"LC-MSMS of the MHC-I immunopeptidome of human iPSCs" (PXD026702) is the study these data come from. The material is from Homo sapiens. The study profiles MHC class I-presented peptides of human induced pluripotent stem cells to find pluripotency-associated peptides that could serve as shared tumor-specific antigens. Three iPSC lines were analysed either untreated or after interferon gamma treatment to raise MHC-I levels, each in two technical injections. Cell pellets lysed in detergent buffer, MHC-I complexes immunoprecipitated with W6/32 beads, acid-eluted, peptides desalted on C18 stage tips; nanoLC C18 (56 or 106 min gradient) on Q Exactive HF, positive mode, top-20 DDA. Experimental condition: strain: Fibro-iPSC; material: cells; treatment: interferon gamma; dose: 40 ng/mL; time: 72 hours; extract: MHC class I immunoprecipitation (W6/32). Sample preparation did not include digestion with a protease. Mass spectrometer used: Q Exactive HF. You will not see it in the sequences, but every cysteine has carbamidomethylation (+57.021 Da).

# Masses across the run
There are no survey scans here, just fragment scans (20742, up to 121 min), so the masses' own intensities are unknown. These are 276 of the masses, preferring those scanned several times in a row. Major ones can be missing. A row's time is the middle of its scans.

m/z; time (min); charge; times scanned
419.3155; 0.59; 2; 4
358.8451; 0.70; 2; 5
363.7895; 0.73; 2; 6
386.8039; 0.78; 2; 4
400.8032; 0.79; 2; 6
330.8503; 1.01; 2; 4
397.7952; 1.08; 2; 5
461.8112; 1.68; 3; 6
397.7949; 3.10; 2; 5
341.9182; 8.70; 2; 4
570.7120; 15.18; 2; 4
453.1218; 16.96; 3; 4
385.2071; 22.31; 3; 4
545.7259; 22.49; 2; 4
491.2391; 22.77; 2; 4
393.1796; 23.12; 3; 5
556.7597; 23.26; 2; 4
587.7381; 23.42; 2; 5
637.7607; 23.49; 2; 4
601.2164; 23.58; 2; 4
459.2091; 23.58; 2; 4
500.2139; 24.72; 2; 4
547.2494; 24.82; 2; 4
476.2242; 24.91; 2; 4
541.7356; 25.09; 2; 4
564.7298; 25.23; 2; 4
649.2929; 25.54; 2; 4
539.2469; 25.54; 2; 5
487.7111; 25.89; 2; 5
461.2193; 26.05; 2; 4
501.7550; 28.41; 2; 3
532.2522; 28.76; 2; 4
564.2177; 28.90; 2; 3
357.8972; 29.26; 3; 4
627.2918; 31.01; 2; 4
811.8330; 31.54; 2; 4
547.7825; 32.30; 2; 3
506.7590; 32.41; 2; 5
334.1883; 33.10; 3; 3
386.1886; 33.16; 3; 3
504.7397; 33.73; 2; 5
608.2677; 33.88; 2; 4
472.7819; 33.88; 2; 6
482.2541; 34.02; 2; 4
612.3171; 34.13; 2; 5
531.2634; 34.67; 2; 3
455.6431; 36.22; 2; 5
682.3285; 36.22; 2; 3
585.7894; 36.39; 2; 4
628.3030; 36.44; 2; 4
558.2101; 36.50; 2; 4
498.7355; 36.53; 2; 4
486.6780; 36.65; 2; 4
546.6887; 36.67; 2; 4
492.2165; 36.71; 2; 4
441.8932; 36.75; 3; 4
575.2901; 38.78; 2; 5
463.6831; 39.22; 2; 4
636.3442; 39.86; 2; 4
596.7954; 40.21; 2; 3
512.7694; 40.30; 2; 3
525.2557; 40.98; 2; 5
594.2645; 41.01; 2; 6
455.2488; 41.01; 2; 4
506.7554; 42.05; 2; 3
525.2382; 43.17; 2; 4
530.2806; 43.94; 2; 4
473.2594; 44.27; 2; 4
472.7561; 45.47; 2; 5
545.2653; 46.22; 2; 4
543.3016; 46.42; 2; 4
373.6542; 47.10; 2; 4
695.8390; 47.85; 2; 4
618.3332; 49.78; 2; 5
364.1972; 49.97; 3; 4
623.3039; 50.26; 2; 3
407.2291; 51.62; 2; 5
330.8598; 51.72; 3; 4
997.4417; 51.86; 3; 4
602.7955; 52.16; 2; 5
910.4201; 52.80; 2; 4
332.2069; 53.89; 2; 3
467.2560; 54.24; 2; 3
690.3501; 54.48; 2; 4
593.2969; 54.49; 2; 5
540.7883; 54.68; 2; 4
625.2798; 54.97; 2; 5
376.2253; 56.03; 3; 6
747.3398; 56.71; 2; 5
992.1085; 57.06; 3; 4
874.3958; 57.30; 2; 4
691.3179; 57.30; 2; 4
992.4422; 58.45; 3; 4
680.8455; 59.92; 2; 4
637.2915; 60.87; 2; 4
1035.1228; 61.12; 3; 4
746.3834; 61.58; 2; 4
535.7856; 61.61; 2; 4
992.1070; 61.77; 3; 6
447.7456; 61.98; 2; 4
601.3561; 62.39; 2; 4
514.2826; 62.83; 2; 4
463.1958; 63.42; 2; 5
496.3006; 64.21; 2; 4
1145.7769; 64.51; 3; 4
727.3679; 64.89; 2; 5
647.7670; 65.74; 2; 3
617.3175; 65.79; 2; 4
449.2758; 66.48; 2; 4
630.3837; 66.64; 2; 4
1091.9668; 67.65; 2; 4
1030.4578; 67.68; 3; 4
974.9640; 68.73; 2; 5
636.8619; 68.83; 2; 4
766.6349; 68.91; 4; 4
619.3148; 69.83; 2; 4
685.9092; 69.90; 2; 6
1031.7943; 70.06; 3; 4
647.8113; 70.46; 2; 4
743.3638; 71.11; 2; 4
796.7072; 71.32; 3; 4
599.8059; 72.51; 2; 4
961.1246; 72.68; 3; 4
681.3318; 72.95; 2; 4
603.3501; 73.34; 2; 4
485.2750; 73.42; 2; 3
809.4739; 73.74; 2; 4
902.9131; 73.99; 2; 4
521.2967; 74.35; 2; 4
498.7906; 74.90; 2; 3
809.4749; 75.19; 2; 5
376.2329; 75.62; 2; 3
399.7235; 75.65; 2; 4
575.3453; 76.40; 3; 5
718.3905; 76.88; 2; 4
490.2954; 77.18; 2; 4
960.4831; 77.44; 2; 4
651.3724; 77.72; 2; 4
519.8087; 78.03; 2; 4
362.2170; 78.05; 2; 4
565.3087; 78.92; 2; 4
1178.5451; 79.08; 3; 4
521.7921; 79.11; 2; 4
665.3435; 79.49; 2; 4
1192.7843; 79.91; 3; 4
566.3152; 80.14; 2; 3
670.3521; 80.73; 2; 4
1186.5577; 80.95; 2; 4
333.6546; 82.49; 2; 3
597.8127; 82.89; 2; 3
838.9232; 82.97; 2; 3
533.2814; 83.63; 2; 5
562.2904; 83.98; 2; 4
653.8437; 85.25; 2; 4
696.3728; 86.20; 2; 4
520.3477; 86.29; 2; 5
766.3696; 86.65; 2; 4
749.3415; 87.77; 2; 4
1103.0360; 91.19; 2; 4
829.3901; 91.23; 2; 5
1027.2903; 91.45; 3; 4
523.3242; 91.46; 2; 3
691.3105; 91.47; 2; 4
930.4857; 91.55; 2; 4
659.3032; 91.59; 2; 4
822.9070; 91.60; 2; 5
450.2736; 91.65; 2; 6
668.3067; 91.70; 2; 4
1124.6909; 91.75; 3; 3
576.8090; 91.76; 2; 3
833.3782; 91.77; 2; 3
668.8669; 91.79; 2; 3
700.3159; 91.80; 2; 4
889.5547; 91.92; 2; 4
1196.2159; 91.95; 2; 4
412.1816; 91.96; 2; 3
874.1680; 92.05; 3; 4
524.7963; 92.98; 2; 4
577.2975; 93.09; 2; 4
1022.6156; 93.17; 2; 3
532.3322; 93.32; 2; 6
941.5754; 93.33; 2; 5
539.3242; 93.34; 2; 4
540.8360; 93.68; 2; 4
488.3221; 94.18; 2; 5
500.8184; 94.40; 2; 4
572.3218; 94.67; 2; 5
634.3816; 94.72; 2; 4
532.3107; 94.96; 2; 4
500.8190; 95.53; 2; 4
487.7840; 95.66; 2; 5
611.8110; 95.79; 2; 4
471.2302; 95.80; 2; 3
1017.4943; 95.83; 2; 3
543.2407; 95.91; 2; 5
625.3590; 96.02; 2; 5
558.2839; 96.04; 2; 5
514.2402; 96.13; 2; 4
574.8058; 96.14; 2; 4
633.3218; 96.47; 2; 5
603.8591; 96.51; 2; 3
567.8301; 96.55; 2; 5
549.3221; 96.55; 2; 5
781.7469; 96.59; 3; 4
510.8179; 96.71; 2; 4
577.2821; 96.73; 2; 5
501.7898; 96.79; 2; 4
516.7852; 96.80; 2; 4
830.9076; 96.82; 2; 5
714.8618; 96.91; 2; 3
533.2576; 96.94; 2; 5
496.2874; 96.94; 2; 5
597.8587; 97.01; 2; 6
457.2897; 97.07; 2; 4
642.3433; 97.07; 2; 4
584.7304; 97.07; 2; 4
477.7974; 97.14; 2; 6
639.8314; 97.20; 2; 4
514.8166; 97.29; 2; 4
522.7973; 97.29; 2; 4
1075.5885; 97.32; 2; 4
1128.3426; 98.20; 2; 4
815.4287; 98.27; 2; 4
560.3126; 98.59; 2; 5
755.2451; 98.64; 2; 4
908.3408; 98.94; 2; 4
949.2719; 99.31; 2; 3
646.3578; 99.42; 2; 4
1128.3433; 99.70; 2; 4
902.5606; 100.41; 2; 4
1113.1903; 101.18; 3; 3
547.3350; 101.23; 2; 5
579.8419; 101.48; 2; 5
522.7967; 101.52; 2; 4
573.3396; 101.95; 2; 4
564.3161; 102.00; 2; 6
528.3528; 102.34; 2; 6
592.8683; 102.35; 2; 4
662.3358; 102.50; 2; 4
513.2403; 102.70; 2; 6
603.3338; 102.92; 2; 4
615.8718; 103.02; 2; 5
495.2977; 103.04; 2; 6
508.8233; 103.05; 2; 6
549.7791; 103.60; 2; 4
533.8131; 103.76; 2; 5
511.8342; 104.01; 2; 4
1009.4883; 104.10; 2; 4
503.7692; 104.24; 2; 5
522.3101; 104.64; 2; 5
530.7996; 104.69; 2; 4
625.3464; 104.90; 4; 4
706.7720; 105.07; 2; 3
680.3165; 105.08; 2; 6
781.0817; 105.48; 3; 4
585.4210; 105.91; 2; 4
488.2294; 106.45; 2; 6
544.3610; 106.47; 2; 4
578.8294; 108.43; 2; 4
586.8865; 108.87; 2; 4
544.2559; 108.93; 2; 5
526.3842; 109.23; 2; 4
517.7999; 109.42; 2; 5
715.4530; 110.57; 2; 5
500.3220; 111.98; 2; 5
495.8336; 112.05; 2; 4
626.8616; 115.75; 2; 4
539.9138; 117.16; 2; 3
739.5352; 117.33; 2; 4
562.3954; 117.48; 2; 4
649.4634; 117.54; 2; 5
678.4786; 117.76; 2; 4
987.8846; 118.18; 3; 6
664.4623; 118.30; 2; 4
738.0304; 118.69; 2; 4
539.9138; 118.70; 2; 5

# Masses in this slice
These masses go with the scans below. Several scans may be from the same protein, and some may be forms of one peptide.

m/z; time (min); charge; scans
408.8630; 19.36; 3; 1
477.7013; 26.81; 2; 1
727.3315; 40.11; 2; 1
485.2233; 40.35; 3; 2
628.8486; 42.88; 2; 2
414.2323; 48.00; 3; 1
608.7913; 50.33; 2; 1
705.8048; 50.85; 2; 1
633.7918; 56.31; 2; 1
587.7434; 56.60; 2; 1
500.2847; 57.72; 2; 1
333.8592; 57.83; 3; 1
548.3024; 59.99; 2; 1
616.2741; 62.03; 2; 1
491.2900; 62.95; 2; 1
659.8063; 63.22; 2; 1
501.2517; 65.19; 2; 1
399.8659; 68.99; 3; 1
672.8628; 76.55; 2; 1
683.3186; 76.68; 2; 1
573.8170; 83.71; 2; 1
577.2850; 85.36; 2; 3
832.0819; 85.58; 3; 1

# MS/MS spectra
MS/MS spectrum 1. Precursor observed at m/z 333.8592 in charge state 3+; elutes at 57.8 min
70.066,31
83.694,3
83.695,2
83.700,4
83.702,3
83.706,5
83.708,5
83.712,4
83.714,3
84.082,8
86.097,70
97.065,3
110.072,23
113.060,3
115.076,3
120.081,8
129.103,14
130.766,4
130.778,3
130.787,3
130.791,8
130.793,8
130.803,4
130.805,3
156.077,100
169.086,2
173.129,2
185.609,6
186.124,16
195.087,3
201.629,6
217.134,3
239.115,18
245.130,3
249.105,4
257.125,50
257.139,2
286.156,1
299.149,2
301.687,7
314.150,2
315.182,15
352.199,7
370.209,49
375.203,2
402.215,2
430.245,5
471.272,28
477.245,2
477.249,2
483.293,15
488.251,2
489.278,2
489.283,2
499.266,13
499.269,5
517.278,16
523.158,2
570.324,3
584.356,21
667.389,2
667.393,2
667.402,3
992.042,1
Fragment ions: {"y1": 156.077, "y2": 257.125, "y3": 370.209, "y3^2": 185.609, "y4": 483.293, "y5": 570.324, "b2": 186.124, "b4": 430.245, "b5": 517.278, "y2-18": 239.115, "y3-18": 352.199, "b3-18": 315.182, "b5-18": 499.266, "a5": 489.283, "int. FP-28": 217.134, "int. FP": 245.130, "imm. P": 70.066, "imm. K-17": 84.082, "imm. L/I": 86.097, "imm. H": 110.072, "imm. F": 120.081}
Peptide: GKFPSLLTH
ID confidence: very high, 99%
From: Large ribosomal subunit protein uL1 (RPL10A, P62906)

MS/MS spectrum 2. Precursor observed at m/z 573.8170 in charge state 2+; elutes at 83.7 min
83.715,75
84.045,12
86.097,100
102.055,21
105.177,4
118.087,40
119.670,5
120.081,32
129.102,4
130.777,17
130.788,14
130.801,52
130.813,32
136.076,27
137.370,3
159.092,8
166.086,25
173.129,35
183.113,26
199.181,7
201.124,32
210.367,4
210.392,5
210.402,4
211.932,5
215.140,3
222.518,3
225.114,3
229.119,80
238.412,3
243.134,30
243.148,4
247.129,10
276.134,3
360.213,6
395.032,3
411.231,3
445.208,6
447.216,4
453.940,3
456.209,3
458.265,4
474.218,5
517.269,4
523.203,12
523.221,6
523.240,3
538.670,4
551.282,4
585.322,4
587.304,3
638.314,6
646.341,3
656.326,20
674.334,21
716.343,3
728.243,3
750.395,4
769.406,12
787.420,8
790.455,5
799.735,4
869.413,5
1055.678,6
Fragment ions: {"y1": 118.087, "y2": 247.129, "y3": 360.213, "b2": 201.124, "b5": 458.265, "b7": 674.334, "b8": 787.420, "y2-18": 229.119, "b2-18": 183.113, "b7-18": 656.326, "b8-18": 769.406, "a2": 173.129, "a7": 646.341, "int. EI-28": 215.140, "int. EI": 243.134, "imm. E-18": 84.045, "imm. L/I": 86.097, "imm. E": 102.055}
Peptide: SLLGSSEILEV
ID confidence: very high, 99%
From: Zinc finger and SCAN domain-containing protein 10 (ZSCAN10, Q96SZ4)

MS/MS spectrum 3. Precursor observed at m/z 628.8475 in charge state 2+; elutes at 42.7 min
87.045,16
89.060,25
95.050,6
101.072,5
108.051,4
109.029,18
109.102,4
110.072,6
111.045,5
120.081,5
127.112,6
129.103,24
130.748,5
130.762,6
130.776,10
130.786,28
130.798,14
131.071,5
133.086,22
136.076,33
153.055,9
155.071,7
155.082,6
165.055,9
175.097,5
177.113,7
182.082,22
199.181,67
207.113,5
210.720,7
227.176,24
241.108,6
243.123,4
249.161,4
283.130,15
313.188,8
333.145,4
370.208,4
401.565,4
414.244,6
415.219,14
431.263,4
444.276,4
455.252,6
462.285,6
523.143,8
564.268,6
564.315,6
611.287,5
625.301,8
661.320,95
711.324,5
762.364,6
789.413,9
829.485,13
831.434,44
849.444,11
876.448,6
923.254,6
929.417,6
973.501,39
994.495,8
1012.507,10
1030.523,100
Fragment ions: {"y1": 182.082, "y2": 283.130, "y5": 564.268, "y6": 661.320, "y7": 789.413, "y8": 876.448, "y9": 973.501, "y10": 1030.523, "b2": 227.176, "b9^2": 444.276, "y10-18": 1012.507, "a2": 199.181, "int. GP": 155.082, "int. PSK": 313.188, "int. GPSK": 370.208, "imm. Y": 136.076}
Peptide: ILGPSKPPPSTY
ID confidence: very high, 99%
From: Proline and serine-rich protein 1 (PROSER1, Q86XN7)

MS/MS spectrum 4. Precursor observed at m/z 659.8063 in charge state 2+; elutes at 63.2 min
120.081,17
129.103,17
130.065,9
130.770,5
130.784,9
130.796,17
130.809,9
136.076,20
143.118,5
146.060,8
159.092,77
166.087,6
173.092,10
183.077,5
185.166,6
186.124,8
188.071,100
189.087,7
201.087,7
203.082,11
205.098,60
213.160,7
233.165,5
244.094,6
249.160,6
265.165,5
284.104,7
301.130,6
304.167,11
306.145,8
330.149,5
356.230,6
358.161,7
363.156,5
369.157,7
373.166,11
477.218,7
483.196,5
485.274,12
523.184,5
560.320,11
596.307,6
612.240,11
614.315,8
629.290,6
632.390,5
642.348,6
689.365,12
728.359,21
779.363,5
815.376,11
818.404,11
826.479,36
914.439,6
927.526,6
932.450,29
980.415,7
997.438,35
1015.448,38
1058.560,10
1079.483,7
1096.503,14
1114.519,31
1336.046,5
Fragment ions: {"y1": 205.098, "y2": 304.167, "y5": 560.320, "y6": 689.365, "y7": 818.404, "y8": 932.450, "b2": 201.087, "b9": 1015.448, "b10": 1114.519, "y8-18": 914.439, "b2-18": 183.077, "b3-18": 369.157, "b4-18": 483.196, "b5-18": 612.240, "b9-18": 997.438, "b10-18": 1096.503, "a2": 173.092, "int. GK": 186.124, "int. NE": 244.094, "int. WN": 301.130, "int. GKAV": 356.230, "imm. W": 159.092}
Peptide: EAWNEEGKAVW
ID confidence: very high, 99%
From: Acetoacetyl-CoA synthetase (AACS, Q86V21)

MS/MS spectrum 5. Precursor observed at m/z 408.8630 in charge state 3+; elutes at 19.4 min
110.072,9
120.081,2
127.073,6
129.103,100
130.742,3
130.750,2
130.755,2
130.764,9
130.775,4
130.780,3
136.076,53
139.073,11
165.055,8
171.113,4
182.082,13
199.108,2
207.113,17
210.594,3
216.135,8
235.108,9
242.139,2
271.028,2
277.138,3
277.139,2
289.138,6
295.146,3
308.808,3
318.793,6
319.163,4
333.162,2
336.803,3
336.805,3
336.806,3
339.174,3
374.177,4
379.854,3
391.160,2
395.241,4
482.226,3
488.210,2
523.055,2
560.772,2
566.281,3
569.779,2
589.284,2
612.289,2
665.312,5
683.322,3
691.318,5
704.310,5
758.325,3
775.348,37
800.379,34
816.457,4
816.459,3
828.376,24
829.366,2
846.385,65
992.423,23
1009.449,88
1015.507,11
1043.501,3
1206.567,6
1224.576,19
Fragment ions: {"y1": 182.082, "y4": 589.284, "y4^2": 295.146, "y5": 704.310, "y6": 775.348, "y7": 846.385, "y8": 1009.449, "y9^3": 379.854, "b2": 216.135, "b9": 1043.501, "y6-17": 758.325, "y7-18": 828.376, "y7-17": 829.366, "y8-17": 992.423, "b2-17": 199.108, "a9": 1015.507, "prec": 1224.576, "int. YA-28": 207.113, "int. YA": 235.108, "imm. H": 110.072, "imm. Y": 136.076}
Peptide: SKYAADRNHY
ID confidence: very high, 99%
From: Y-box-binding protein 1 (YBX1, P67809)

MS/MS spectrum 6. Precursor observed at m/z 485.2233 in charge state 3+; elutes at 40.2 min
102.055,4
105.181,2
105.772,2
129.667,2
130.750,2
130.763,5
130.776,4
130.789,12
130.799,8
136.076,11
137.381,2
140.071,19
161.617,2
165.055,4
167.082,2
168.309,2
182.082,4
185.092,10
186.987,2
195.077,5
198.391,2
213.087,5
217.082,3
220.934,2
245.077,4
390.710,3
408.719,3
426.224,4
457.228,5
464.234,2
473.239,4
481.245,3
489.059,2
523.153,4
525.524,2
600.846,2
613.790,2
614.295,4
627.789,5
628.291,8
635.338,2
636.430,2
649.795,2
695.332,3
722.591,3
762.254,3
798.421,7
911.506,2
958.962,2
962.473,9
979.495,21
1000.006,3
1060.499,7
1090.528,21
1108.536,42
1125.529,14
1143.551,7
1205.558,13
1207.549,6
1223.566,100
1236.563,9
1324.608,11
Fragment ions: {"y1": 182.082, "y5": 695.332, "y6^2": 426.224, "y7": 979.495, "y8": 1108.536, "y9": 1223.566, "y10": 1324.608, "b9": 1143.551, "y7-17": 962.473, "y7-18^2": 481.245, "y8-18": 1090.528, "y9-18": 1205.558, "b2-18": 213.087, "b9-18": 1125.529, "b10-18^2": 627.789, "b10-17^2": 628.291, "a1": 102.055, "int. TD": 217.082, "int. DE": 245.077, "imm. Y": 136.076}
Peptide: ETDEQRLRDEY
ID confidence: very high, 99%
From: General transcription and DNA repair factor IIH helicase subunit XPD (ERCC2, P18074)

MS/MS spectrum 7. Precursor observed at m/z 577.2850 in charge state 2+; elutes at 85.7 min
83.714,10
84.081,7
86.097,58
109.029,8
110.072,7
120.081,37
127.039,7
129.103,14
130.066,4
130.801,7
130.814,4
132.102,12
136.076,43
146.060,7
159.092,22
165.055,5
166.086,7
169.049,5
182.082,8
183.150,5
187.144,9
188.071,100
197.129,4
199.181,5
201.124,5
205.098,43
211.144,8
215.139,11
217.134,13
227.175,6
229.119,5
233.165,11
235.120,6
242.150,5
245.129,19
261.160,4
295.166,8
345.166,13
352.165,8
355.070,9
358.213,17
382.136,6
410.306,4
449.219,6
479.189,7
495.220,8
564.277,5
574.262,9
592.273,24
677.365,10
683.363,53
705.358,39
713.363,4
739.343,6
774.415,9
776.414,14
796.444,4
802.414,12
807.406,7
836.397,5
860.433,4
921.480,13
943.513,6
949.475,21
Fragment ions: {"y1": 205.098, "y2": 352.165, "y3": 449.219, "b2": 211.144, "b5": 592.273, "b6": 705.358, "b7": 802.414, "b8": 949.475, "b5-18": 574.262, "a2": 183.150, "a5": 564.277, "a6": 677.365, "a7": 774.415, "a8": 921.480, "int. LPF": 358.213, "int. HED": 382.136, "int. PHED": 479.189, "int. HEDL": 495.220, "imm. L/I": 86.097, "imm. H": 110.072, "imm. F": 120.081, "imm. W": 159.092}
Peptide: LPHEDLPFW
ID confidence: very high, 98%
From: Lipase maturation factor 2 (LMF2, Q9BU23)

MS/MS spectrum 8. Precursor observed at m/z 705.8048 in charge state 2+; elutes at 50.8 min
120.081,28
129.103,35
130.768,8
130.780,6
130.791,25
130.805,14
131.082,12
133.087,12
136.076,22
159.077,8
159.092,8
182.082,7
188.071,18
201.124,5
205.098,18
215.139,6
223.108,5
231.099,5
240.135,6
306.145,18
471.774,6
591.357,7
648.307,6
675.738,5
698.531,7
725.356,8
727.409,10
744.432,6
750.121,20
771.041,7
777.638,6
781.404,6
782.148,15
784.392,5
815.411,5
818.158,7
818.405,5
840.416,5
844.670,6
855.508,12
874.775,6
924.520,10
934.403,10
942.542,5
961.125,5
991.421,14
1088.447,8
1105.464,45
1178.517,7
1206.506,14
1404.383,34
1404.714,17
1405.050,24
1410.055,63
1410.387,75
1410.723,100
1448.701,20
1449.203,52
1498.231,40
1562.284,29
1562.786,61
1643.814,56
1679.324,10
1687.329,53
Fragment ions: {"y1": 205.098, "b2": 159.077, "b3": 306.145, "b6": 648.307, "b9": 934.403, "b10": 991.421, "b11": 1105.464, "b12": 1206.506, "b11-17": 1088.447, "a2": 131.082, "a12": 1178.517, "imm. F": 120.081, "imm. W": 159.092}
Peptide: SAFGERDGNGNTW
ID confidence: very high, 98%
From: Alpha-2-macroglobulin-like protein 1 (A2ML1, A8K2U0)

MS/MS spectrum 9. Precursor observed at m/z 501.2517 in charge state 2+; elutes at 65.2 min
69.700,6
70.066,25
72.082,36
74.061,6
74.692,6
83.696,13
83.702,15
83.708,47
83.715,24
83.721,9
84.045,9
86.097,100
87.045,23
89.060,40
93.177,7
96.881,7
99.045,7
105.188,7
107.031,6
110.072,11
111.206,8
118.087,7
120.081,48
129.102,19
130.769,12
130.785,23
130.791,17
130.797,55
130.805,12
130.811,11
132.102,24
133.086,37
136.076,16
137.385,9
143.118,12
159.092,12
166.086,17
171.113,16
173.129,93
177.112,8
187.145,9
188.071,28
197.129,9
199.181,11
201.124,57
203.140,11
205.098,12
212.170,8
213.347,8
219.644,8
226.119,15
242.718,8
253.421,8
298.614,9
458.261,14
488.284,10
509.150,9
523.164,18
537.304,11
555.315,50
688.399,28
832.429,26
Fragment ions: {"y1": 132.102, "y2": 203.140, "y5": 458.261, "y6": 555.315, "b2": 201.124, "y6-18": 537.304, "a2": 173.129, "imm. P": 70.066, "imm. T": 74.061, "imm. L/I": 86.097}
Peptide: SLMDPPGTAL
ID confidence: moderate, 80%
From: Mediator of RNA polymerase II transcription subunit 24 (MED24, O75448), if the peptide is right

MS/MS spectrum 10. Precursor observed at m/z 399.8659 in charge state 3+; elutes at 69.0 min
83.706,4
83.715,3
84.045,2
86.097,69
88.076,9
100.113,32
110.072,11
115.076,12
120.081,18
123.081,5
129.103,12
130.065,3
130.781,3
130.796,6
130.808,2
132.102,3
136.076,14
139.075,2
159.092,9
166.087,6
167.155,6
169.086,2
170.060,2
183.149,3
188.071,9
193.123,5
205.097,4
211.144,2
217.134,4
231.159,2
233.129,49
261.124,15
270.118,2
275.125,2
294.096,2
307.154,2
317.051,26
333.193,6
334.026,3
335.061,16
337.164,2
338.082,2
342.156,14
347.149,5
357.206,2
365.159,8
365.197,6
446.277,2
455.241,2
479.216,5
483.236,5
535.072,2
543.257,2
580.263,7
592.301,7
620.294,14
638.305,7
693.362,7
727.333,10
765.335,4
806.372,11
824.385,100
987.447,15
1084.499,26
Fragment ions: {"y1": 205.097, "y2": 342.156, "y3": 479.216, "y4": 580.263, "y5": 727.333, "y6": 824.385, "y7": 987.447, "y8": 1084.499, "b2": 211.144, "y6-18": 806.372, "a2": 183.149, "int. PY-28": 233.129, "int. PY": 261.124, "int. HH": 275.125, "int. PFTH": 483.236, "int. PFTHH": 620.294, "imm. L/I": 86.097, "imm. H": 110.072, "imm. F": 120.081, "imm. Y": 136.076, "imm. W": 159.092}
Peptide: LPYPFTHHW
ID confidence: very high, 99%
From: U3 small nucleolar RNA-associated protein 14 homolog A (UTP14A, Q9BVJ6)

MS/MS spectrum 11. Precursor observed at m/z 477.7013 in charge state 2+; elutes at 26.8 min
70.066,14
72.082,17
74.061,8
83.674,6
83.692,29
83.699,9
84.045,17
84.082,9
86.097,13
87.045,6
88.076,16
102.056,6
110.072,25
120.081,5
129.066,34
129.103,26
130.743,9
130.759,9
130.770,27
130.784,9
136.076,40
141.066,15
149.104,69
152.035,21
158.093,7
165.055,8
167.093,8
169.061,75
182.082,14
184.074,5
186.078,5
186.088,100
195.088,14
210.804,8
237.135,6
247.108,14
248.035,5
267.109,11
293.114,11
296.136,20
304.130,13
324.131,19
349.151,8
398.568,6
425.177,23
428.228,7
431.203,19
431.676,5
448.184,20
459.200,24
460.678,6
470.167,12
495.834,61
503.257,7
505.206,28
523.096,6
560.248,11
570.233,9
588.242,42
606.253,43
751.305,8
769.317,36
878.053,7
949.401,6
Fragment ions: {"y1": 182.082, "y3": 448.184, "y4": 505.206, "y5": 606.253, "y6": 769.317, "b2": 186.088, "b3": 349.151, "y2-18": 293.114, "y5-18": 588.242, "y6-18": 751.305, "b2-17": 169.061, "a2": 158.093, "int. TGH": 296.136, "int. GHE": 324.131, "int. TGHE": 425.177, "int. YTGH": 459.200, "imm. T": 74.061, "imm. E-18": 84.045, "imm. E": 102.056, "imm. H": 110.072, "imm. Y": 136.076}
Peptide: GQYTGHEY
ID confidence: very high, 99%
From: Microtubule organization protein AKNA (AKNA, Q7Z591)

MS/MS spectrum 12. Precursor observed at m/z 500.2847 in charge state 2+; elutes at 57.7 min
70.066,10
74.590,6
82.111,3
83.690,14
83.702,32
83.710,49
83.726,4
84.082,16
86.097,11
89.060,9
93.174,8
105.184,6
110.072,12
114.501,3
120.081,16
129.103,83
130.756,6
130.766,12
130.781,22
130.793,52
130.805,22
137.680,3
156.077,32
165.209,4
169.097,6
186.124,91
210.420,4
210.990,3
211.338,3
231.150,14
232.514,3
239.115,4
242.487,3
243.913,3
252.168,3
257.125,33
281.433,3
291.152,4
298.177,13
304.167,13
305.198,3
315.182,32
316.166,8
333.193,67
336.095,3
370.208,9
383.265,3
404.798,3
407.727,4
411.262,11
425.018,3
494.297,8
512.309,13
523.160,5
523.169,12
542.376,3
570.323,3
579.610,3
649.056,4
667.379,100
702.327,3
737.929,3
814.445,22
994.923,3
Same neutral mass as scan 1, in a different charge state and at about the same time. The peaks in common include scan 1's b2, y1, y2, y3 and y5.
Fragment ions: {"y1": 156.077, "y2": 257.125, "y3": 370.208, "y5": 570.323, "y6": 667.379, "y7": 814.445, "y7^2": 407.727, "b2": 186.124, "b3": 333.193, "y2-18": 239.115, "b2-17": 169.097, "b3-18": 315.182, "b3-17": 316.166, "a3": 305.198, "int. PSL": 298.177, "int. PSLL": 411.262, "int. PSLLT": 512.309, "imm. P": 70.066, "imm. K-17": 84.082, "imm. L/I": 86.097, "imm. H": 110.072, "imm. F": 120.081}
Peptide: GKFPSLLTH
ID confidence: very high, 99%
From: Large ribosomal subunit protein uL1 (RPL10A, P62906)

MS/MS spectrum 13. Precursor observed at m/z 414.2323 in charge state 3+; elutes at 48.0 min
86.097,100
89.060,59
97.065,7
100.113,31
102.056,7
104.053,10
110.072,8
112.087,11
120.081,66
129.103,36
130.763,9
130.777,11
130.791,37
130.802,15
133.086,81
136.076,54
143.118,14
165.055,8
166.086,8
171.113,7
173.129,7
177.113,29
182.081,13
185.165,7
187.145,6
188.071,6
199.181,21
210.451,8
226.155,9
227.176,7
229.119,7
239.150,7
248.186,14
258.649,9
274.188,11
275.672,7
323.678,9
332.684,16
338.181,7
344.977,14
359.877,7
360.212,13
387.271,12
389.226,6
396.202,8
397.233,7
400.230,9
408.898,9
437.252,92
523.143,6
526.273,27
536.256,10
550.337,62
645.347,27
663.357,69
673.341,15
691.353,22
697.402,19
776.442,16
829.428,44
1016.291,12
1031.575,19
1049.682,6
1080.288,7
Fragment ions: {"y1": 182.081, "y2": 338.181, "y3": 437.252, "y4": 550.337, "y4^2": 275.672, "y5": 697.402, "b3": 400.230, "b6": 691.353, "b5-18": 526.273, "b6-18": 673.341, "a6": 663.357, "imm. L/I": 86.097, "imm. R-17": 112.087, "imm. F": 120.081, "imm. Y": 136.076}
Peptide: RKDGSFIVRY
ID confidence: very high, 99%
From: Protein O-glucosyltransferase 2 (POGLUT2, Q6UW63)

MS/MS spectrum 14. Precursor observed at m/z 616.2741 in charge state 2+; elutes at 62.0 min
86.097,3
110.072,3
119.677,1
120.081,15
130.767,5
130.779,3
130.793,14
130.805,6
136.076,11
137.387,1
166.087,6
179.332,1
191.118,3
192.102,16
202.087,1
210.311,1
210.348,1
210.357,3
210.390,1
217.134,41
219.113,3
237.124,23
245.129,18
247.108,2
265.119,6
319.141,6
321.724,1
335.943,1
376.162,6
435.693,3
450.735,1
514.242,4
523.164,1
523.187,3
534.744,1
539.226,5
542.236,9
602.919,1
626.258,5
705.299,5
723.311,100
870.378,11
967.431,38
Fragment ions: {"y2": 319.141, "y3": 376.162, "y4": 539.226, "y5": 626.258, "y6": 723.311, "y7": 870.378, "y7^2": 435.693, "y8": 967.431, "y9^2": 534.744, "b2": 265.119, "y6-18": 705.299, "b2-18": 247.108, "a2": 237.124, "int. PF-28": 217.134, "int. PF": 245.129, "int. PSYGH": 542.236, "imm. H": 110.072, "imm. F": 120.081, "imm. Y": 136.076}
Peptide: YTPFPSYGHY
ID confidence: very high, 99%
From: PR domain zinc finger protein 14 (PRDM14, Q9GZV8)

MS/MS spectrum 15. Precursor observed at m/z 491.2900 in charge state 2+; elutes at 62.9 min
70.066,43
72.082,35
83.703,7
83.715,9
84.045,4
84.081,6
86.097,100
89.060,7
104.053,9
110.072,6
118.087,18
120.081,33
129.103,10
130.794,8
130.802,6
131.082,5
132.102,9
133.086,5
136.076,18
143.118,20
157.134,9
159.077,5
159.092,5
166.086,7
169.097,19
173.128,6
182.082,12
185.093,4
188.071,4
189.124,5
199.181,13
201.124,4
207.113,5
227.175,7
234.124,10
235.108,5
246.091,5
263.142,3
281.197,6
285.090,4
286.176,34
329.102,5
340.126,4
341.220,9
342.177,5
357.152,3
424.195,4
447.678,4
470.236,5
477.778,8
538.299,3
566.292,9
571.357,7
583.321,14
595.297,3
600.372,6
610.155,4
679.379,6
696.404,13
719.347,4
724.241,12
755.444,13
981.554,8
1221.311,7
Fragment ions: {"y1": 118.087, "y2": 189.124, "y3": 286.176, "b2": 227.175, "b5": 583.321, "b6": 696.404, "b5-17": 566.292, "b6-17": 679.379, "a2": 199.181, "int. PA": 169.097, "int. NNL": 342.177, "int. QNN": 357.152, "int. LQNN": 470.236, "imm. P": 70.066, "imm. V": 72.082, "imm. Q-17": 84.045, "imm. L/I": 86.097}
Peptide: LLQNNLPAV
ID confidence: high, 90%
From: T-complex protein 1 subunit epsilon (CCT5, P48643)

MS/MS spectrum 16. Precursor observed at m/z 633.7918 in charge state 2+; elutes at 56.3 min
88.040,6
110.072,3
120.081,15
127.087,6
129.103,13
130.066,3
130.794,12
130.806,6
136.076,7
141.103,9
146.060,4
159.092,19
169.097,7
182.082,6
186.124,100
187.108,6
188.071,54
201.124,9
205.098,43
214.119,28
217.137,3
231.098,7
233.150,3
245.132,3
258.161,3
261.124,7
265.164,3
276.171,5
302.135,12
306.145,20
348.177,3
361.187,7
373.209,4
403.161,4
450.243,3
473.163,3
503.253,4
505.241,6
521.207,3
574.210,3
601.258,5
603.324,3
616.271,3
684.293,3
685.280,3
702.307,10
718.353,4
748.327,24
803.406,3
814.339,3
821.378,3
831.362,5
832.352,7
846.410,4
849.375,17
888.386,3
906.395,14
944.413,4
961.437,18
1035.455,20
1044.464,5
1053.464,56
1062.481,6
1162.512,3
Fragment ions: {"y1": 205.098, "y2": 306.145, "y7": 906.395, "y8": 1053.464, "b2": 214.119, "b3": 361.187, "b5": 603.324, "b6": 718.353, "b7": 846.410, "b8": 961.437, "b9": 1062.481, "y3-18": 403.161, "y7-18": 888.386, "y8-18": 1035.455, "b8-17": 944.413, "a2": 186.124, "int. FK": 276.171, "int. NDQD": 473.163, "int. FKND": 505.241, "imm. D": 88.040, "imm. F": 120.081, "imm. W": 159.092}
Peptide: NVFKNDQDTW
ID confidence: very high, 99%
From: Heterogeneous nuclear ribonucleoprotein L (HNRNPL, P14866)

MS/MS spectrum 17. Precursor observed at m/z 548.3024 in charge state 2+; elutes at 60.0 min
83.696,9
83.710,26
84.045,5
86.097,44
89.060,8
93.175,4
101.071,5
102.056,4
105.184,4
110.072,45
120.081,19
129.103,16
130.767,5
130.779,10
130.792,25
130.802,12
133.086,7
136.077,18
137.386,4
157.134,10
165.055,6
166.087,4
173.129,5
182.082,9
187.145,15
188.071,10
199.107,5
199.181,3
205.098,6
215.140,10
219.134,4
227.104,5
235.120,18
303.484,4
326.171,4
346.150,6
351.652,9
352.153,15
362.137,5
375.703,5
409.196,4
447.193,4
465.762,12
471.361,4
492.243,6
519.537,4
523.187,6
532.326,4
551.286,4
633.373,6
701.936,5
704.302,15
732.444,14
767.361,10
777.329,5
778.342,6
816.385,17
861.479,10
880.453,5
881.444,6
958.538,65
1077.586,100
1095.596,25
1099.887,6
Fragment ions: {"y1": 166.087, "y4": 532.326, "y5": 633.373, "y6": 732.444, "y7": 861.479, "y8": 958.538, "b2": 235.120, "b8^2": 465.762, "b3-18": 346.150, "prec": 1095.596, "int. PEV": 326.171, "imm. E-18": 84.045, "imm. L/I": 86.097, "imm. E": 102.056, "imm. H": 110.072, "imm. F": 120.081}
Peptide: HPEVTPLRF
ID confidence: very high, 99%
From: General transcription and DNA repair factor IIH helicase subunit XPD (ERCC2, P18074)

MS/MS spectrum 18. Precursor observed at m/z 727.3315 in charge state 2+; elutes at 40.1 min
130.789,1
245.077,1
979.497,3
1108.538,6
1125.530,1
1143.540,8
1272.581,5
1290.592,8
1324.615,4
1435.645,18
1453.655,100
The same neutral mass as scan 6, at another charge and at about the same time. Shared peaks include that scan's b9, y7, y8 and y10.
Fragment ions: {"y7": 979.497, "y8": 1108.538, "y10": 1324.615, "b9": 1143.540, "b10": 1272.581, "b9-18": 1125.530, "prec": 1453.655}
Peptide: ETDEQRLRDEY
ID confidence: very high, 99%
From: General transcription and DNA repair factor IIH helicase subunit XPD (ERCC2, P18074)

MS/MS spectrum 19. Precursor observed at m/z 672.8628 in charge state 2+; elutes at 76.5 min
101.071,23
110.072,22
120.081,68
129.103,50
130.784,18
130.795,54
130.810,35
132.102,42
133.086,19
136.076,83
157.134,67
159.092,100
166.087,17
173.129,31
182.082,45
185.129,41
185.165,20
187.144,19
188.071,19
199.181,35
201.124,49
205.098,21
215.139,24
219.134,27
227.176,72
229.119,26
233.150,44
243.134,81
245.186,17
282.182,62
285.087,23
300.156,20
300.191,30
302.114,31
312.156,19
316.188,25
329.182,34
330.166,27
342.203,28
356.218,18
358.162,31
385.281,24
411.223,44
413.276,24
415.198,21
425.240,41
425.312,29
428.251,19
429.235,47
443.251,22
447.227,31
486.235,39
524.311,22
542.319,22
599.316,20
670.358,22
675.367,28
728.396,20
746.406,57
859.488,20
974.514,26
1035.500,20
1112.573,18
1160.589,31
Fragment ions: {"y1": 132.102, "y2": 233.150, "y6": 675.367, "y7": 746.406, "y8": 859.488, "y9": 974.514, "y10": 1160.589, "b2": 185.129, "b4": 486.235, "b5": 599.316, "b6": 670.358, "b10": 1112.573, "y2-18": 215.139, "y6-18^2": 329.182, "y7-18": 728.396, "a2": 157.134, "int. DLA": 300.156, "int. LWD": 415.198, "imm. Q": 101.071, "imm. W": 159.092}
Peptide: ALWDLAADKQTL
ID confidence: very high, 99%
From: 26S proteasome regulatory subunit 7 (PSMC2, P35998)

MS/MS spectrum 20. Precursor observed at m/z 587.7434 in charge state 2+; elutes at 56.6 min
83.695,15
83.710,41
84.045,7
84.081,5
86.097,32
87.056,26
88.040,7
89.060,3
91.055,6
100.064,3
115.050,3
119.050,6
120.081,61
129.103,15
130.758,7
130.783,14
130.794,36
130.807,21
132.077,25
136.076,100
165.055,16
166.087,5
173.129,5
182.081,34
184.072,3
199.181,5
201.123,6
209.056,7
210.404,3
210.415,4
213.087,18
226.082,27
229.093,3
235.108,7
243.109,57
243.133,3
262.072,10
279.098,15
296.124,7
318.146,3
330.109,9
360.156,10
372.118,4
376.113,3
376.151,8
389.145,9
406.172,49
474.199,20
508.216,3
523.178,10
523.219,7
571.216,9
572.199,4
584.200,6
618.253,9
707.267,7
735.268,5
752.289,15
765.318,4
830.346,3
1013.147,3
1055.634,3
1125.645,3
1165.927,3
Fragment ions: {"y1": 182.081, "y2": 296.124, "b2": 243.109, "b3": 406.172, "b5": 618.253, "b6": 765.318, "y2-17": 279.098, "y6-17": 752.289, "b2-17": 226.082, "b3-17": 389.145, "a1": 87.056, "int. PD": 213.087, "int. NN": 229.093, "int. PDF": 360.156, "int. YPD": 376.151, "int. PDFN": 474.199, "int. YPDF": 523.219, "imm. Q-17": 84.045, "imm. D": 88.040, "imm. F": 120.081, "imm. Y": 136.076}
Peptide: NQYPDFNNY
ID confidence: very high, 99%
From: Transportin-1 (TNPO1, Q92973)

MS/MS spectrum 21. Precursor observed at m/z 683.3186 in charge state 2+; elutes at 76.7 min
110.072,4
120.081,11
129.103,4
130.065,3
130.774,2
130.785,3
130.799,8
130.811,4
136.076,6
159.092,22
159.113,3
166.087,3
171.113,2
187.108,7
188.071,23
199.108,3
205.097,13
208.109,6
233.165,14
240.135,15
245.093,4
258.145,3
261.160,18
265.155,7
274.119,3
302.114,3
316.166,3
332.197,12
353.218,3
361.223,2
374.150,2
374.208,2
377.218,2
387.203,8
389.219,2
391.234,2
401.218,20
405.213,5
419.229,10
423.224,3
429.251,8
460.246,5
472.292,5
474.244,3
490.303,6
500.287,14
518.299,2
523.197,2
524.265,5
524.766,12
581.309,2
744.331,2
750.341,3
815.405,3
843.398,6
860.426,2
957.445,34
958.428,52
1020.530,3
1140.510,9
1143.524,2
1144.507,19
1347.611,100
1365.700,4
Fragment ions: {"y1": 205.097, "y8": 1140.510, "b7": 860.426, "b2-18": 208.109, "b6-17": 744.331, "b7-17": 843.398, "b8-18": 957.445, "b8-17": 958.428, "b9-18": 1143.524, "b9-17": 1144.507, "imm. Y": 136.076, "imm. W": 159.092}
Peptide: QPYDRTVDWW
ID confidence: high, 90%
From: Serine/threonine-protein kinase Sgk1 (SGK1, O00141)

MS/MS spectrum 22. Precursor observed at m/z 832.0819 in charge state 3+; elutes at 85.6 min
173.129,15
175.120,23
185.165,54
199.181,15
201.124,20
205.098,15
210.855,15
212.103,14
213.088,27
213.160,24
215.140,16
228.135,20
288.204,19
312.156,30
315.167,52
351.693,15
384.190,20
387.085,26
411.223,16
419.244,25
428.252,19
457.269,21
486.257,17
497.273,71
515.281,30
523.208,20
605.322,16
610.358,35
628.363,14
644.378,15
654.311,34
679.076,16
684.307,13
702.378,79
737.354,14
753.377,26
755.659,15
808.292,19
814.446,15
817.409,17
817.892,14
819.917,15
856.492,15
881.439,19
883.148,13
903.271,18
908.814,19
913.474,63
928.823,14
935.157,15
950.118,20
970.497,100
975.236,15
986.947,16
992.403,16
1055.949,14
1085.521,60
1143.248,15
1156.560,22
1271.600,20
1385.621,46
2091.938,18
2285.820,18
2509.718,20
Fragment ions: {"y1": 175.120, "y2": 288.204, "y3": 419.244, "y4": 605.322, "y5": 702.378, "y5^2": 351.693, "y7": 913.474, "y8": 970.497, "y9": 1085.521, "y10": 1156.560, "b2": 213.160, "a2": 185.165, "int. VPD": 312.156, "int. VPDV": 411.223, "int. PDVVNE": 654.311}
Peptide: LVPDVVNEVQMNADGPNPWMLR
ID confidence: high, 90%
From: U3 small nucleolar RNA-associated protein 14 homolog A (UTP14A, Q9BVJ6)

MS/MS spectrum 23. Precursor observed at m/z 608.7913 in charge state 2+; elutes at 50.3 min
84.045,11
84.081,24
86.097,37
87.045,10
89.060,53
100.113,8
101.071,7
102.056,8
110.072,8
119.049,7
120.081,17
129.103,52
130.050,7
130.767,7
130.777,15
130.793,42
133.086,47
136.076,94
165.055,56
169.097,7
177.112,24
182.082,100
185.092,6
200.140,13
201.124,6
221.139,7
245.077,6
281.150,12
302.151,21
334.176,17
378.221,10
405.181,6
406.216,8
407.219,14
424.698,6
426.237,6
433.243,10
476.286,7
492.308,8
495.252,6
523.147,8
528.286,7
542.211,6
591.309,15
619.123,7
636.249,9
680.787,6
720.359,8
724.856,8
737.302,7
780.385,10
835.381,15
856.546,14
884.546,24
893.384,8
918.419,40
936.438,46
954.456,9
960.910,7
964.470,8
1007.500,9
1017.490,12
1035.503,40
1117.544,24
Fragment ions: {"y1": 182.082, "y2": 281.150, "b2": 200.140, "b4": 476.286, "b5": 591.309, "b6": 720.359, "b7": 835.381, "b8": 936.438, "b9": 1035.503, "b8-18": 918.419, "b9-18": 1017.490, "a9": 1007.500, "imm. E-18": 84.045, "imm. K-17": 84.081, "imm. L/I": 86.097, "imm. E": 102.056, "imm. Y": 136.076}
Peptide: AKYLDEDTVY
ID confidence: very high, 99%
From: S-adenosylmethionine synthase isoform type-1 (MAT1A, Q00266)

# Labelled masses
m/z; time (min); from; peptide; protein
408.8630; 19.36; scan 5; SKYAADRNHY; YBX1
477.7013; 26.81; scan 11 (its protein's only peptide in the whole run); GQYTGHEY; AKNA (rests on one peptide)
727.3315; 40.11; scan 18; ETDEQRLRDEY; ERCC2
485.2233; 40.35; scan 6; ETDEQRLRDEY; ERCC2
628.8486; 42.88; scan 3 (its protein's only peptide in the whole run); ILGPSKPPPSTY; PROSER1 (rests on one peptide)
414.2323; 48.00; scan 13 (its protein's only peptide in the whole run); RKDGSFIVRY; POGLUT2 (rests on one peptide)
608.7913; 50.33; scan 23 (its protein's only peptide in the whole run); AKYLDEDTVY; MAT1A (rests on one peptide)
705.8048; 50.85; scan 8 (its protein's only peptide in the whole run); SAFGERDGNGNTW; A2ML1 (rests on one peptide)
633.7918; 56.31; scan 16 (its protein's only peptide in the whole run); NVFKNDQDTW; HNRNPL (rests on one peptide)
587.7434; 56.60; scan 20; NQYPDFNNY; TNPO1
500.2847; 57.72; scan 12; GKFPSLLTH; RPL10A
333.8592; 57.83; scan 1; GKFPSLLTH; RPL10A
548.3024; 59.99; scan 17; HPEVTPLRF; ERCC2
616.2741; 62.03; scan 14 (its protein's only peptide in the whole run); YTPFPSYGHY; PRDM14 (rests on one peptide)
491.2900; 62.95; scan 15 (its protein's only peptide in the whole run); LLQNNLPAV; CCT5 (rests on one peptide)
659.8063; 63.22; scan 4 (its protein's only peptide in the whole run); EAWNEEGKAVW; AACS (rests on one peptide)
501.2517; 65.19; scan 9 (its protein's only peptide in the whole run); SLMDPPGTAL (uncertain); MED24, if the peptide is right (rests on one peptide)
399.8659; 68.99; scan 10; LPYPFTHHW; UTP14A
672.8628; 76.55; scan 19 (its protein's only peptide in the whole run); ALWDLAADKQTL; PSMC2 (rests on one peptide)
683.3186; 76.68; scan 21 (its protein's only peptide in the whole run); QPYDRTVDWW; SGK1 (rests on one peptide)
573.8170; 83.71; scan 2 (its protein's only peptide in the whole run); SLLGSSEILEV; ZSCAN10 (rests on one peptide)
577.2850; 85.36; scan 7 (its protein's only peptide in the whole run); LPHEDLPFW; LMF2 (rests on one peptide)
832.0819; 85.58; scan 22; LVPDVVNEVQMNADGPNPWMLR; UTP14A

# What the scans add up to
- Scans 6, 17 and 18: 2 peptides of General transcription and DNA repair factor IIH helicase subunit XPD (ERCC2, P18074). These scans cover residues 118-126 and 275-285 of its 760 residues.
- Scans 10 and 22: 2 peptides of U3 small nucleolar RNA-associated protein 14 homolog A (UTP14A, Q9BVJ6). These scans cover residues 357-378 and 685-693 of its 771 residues.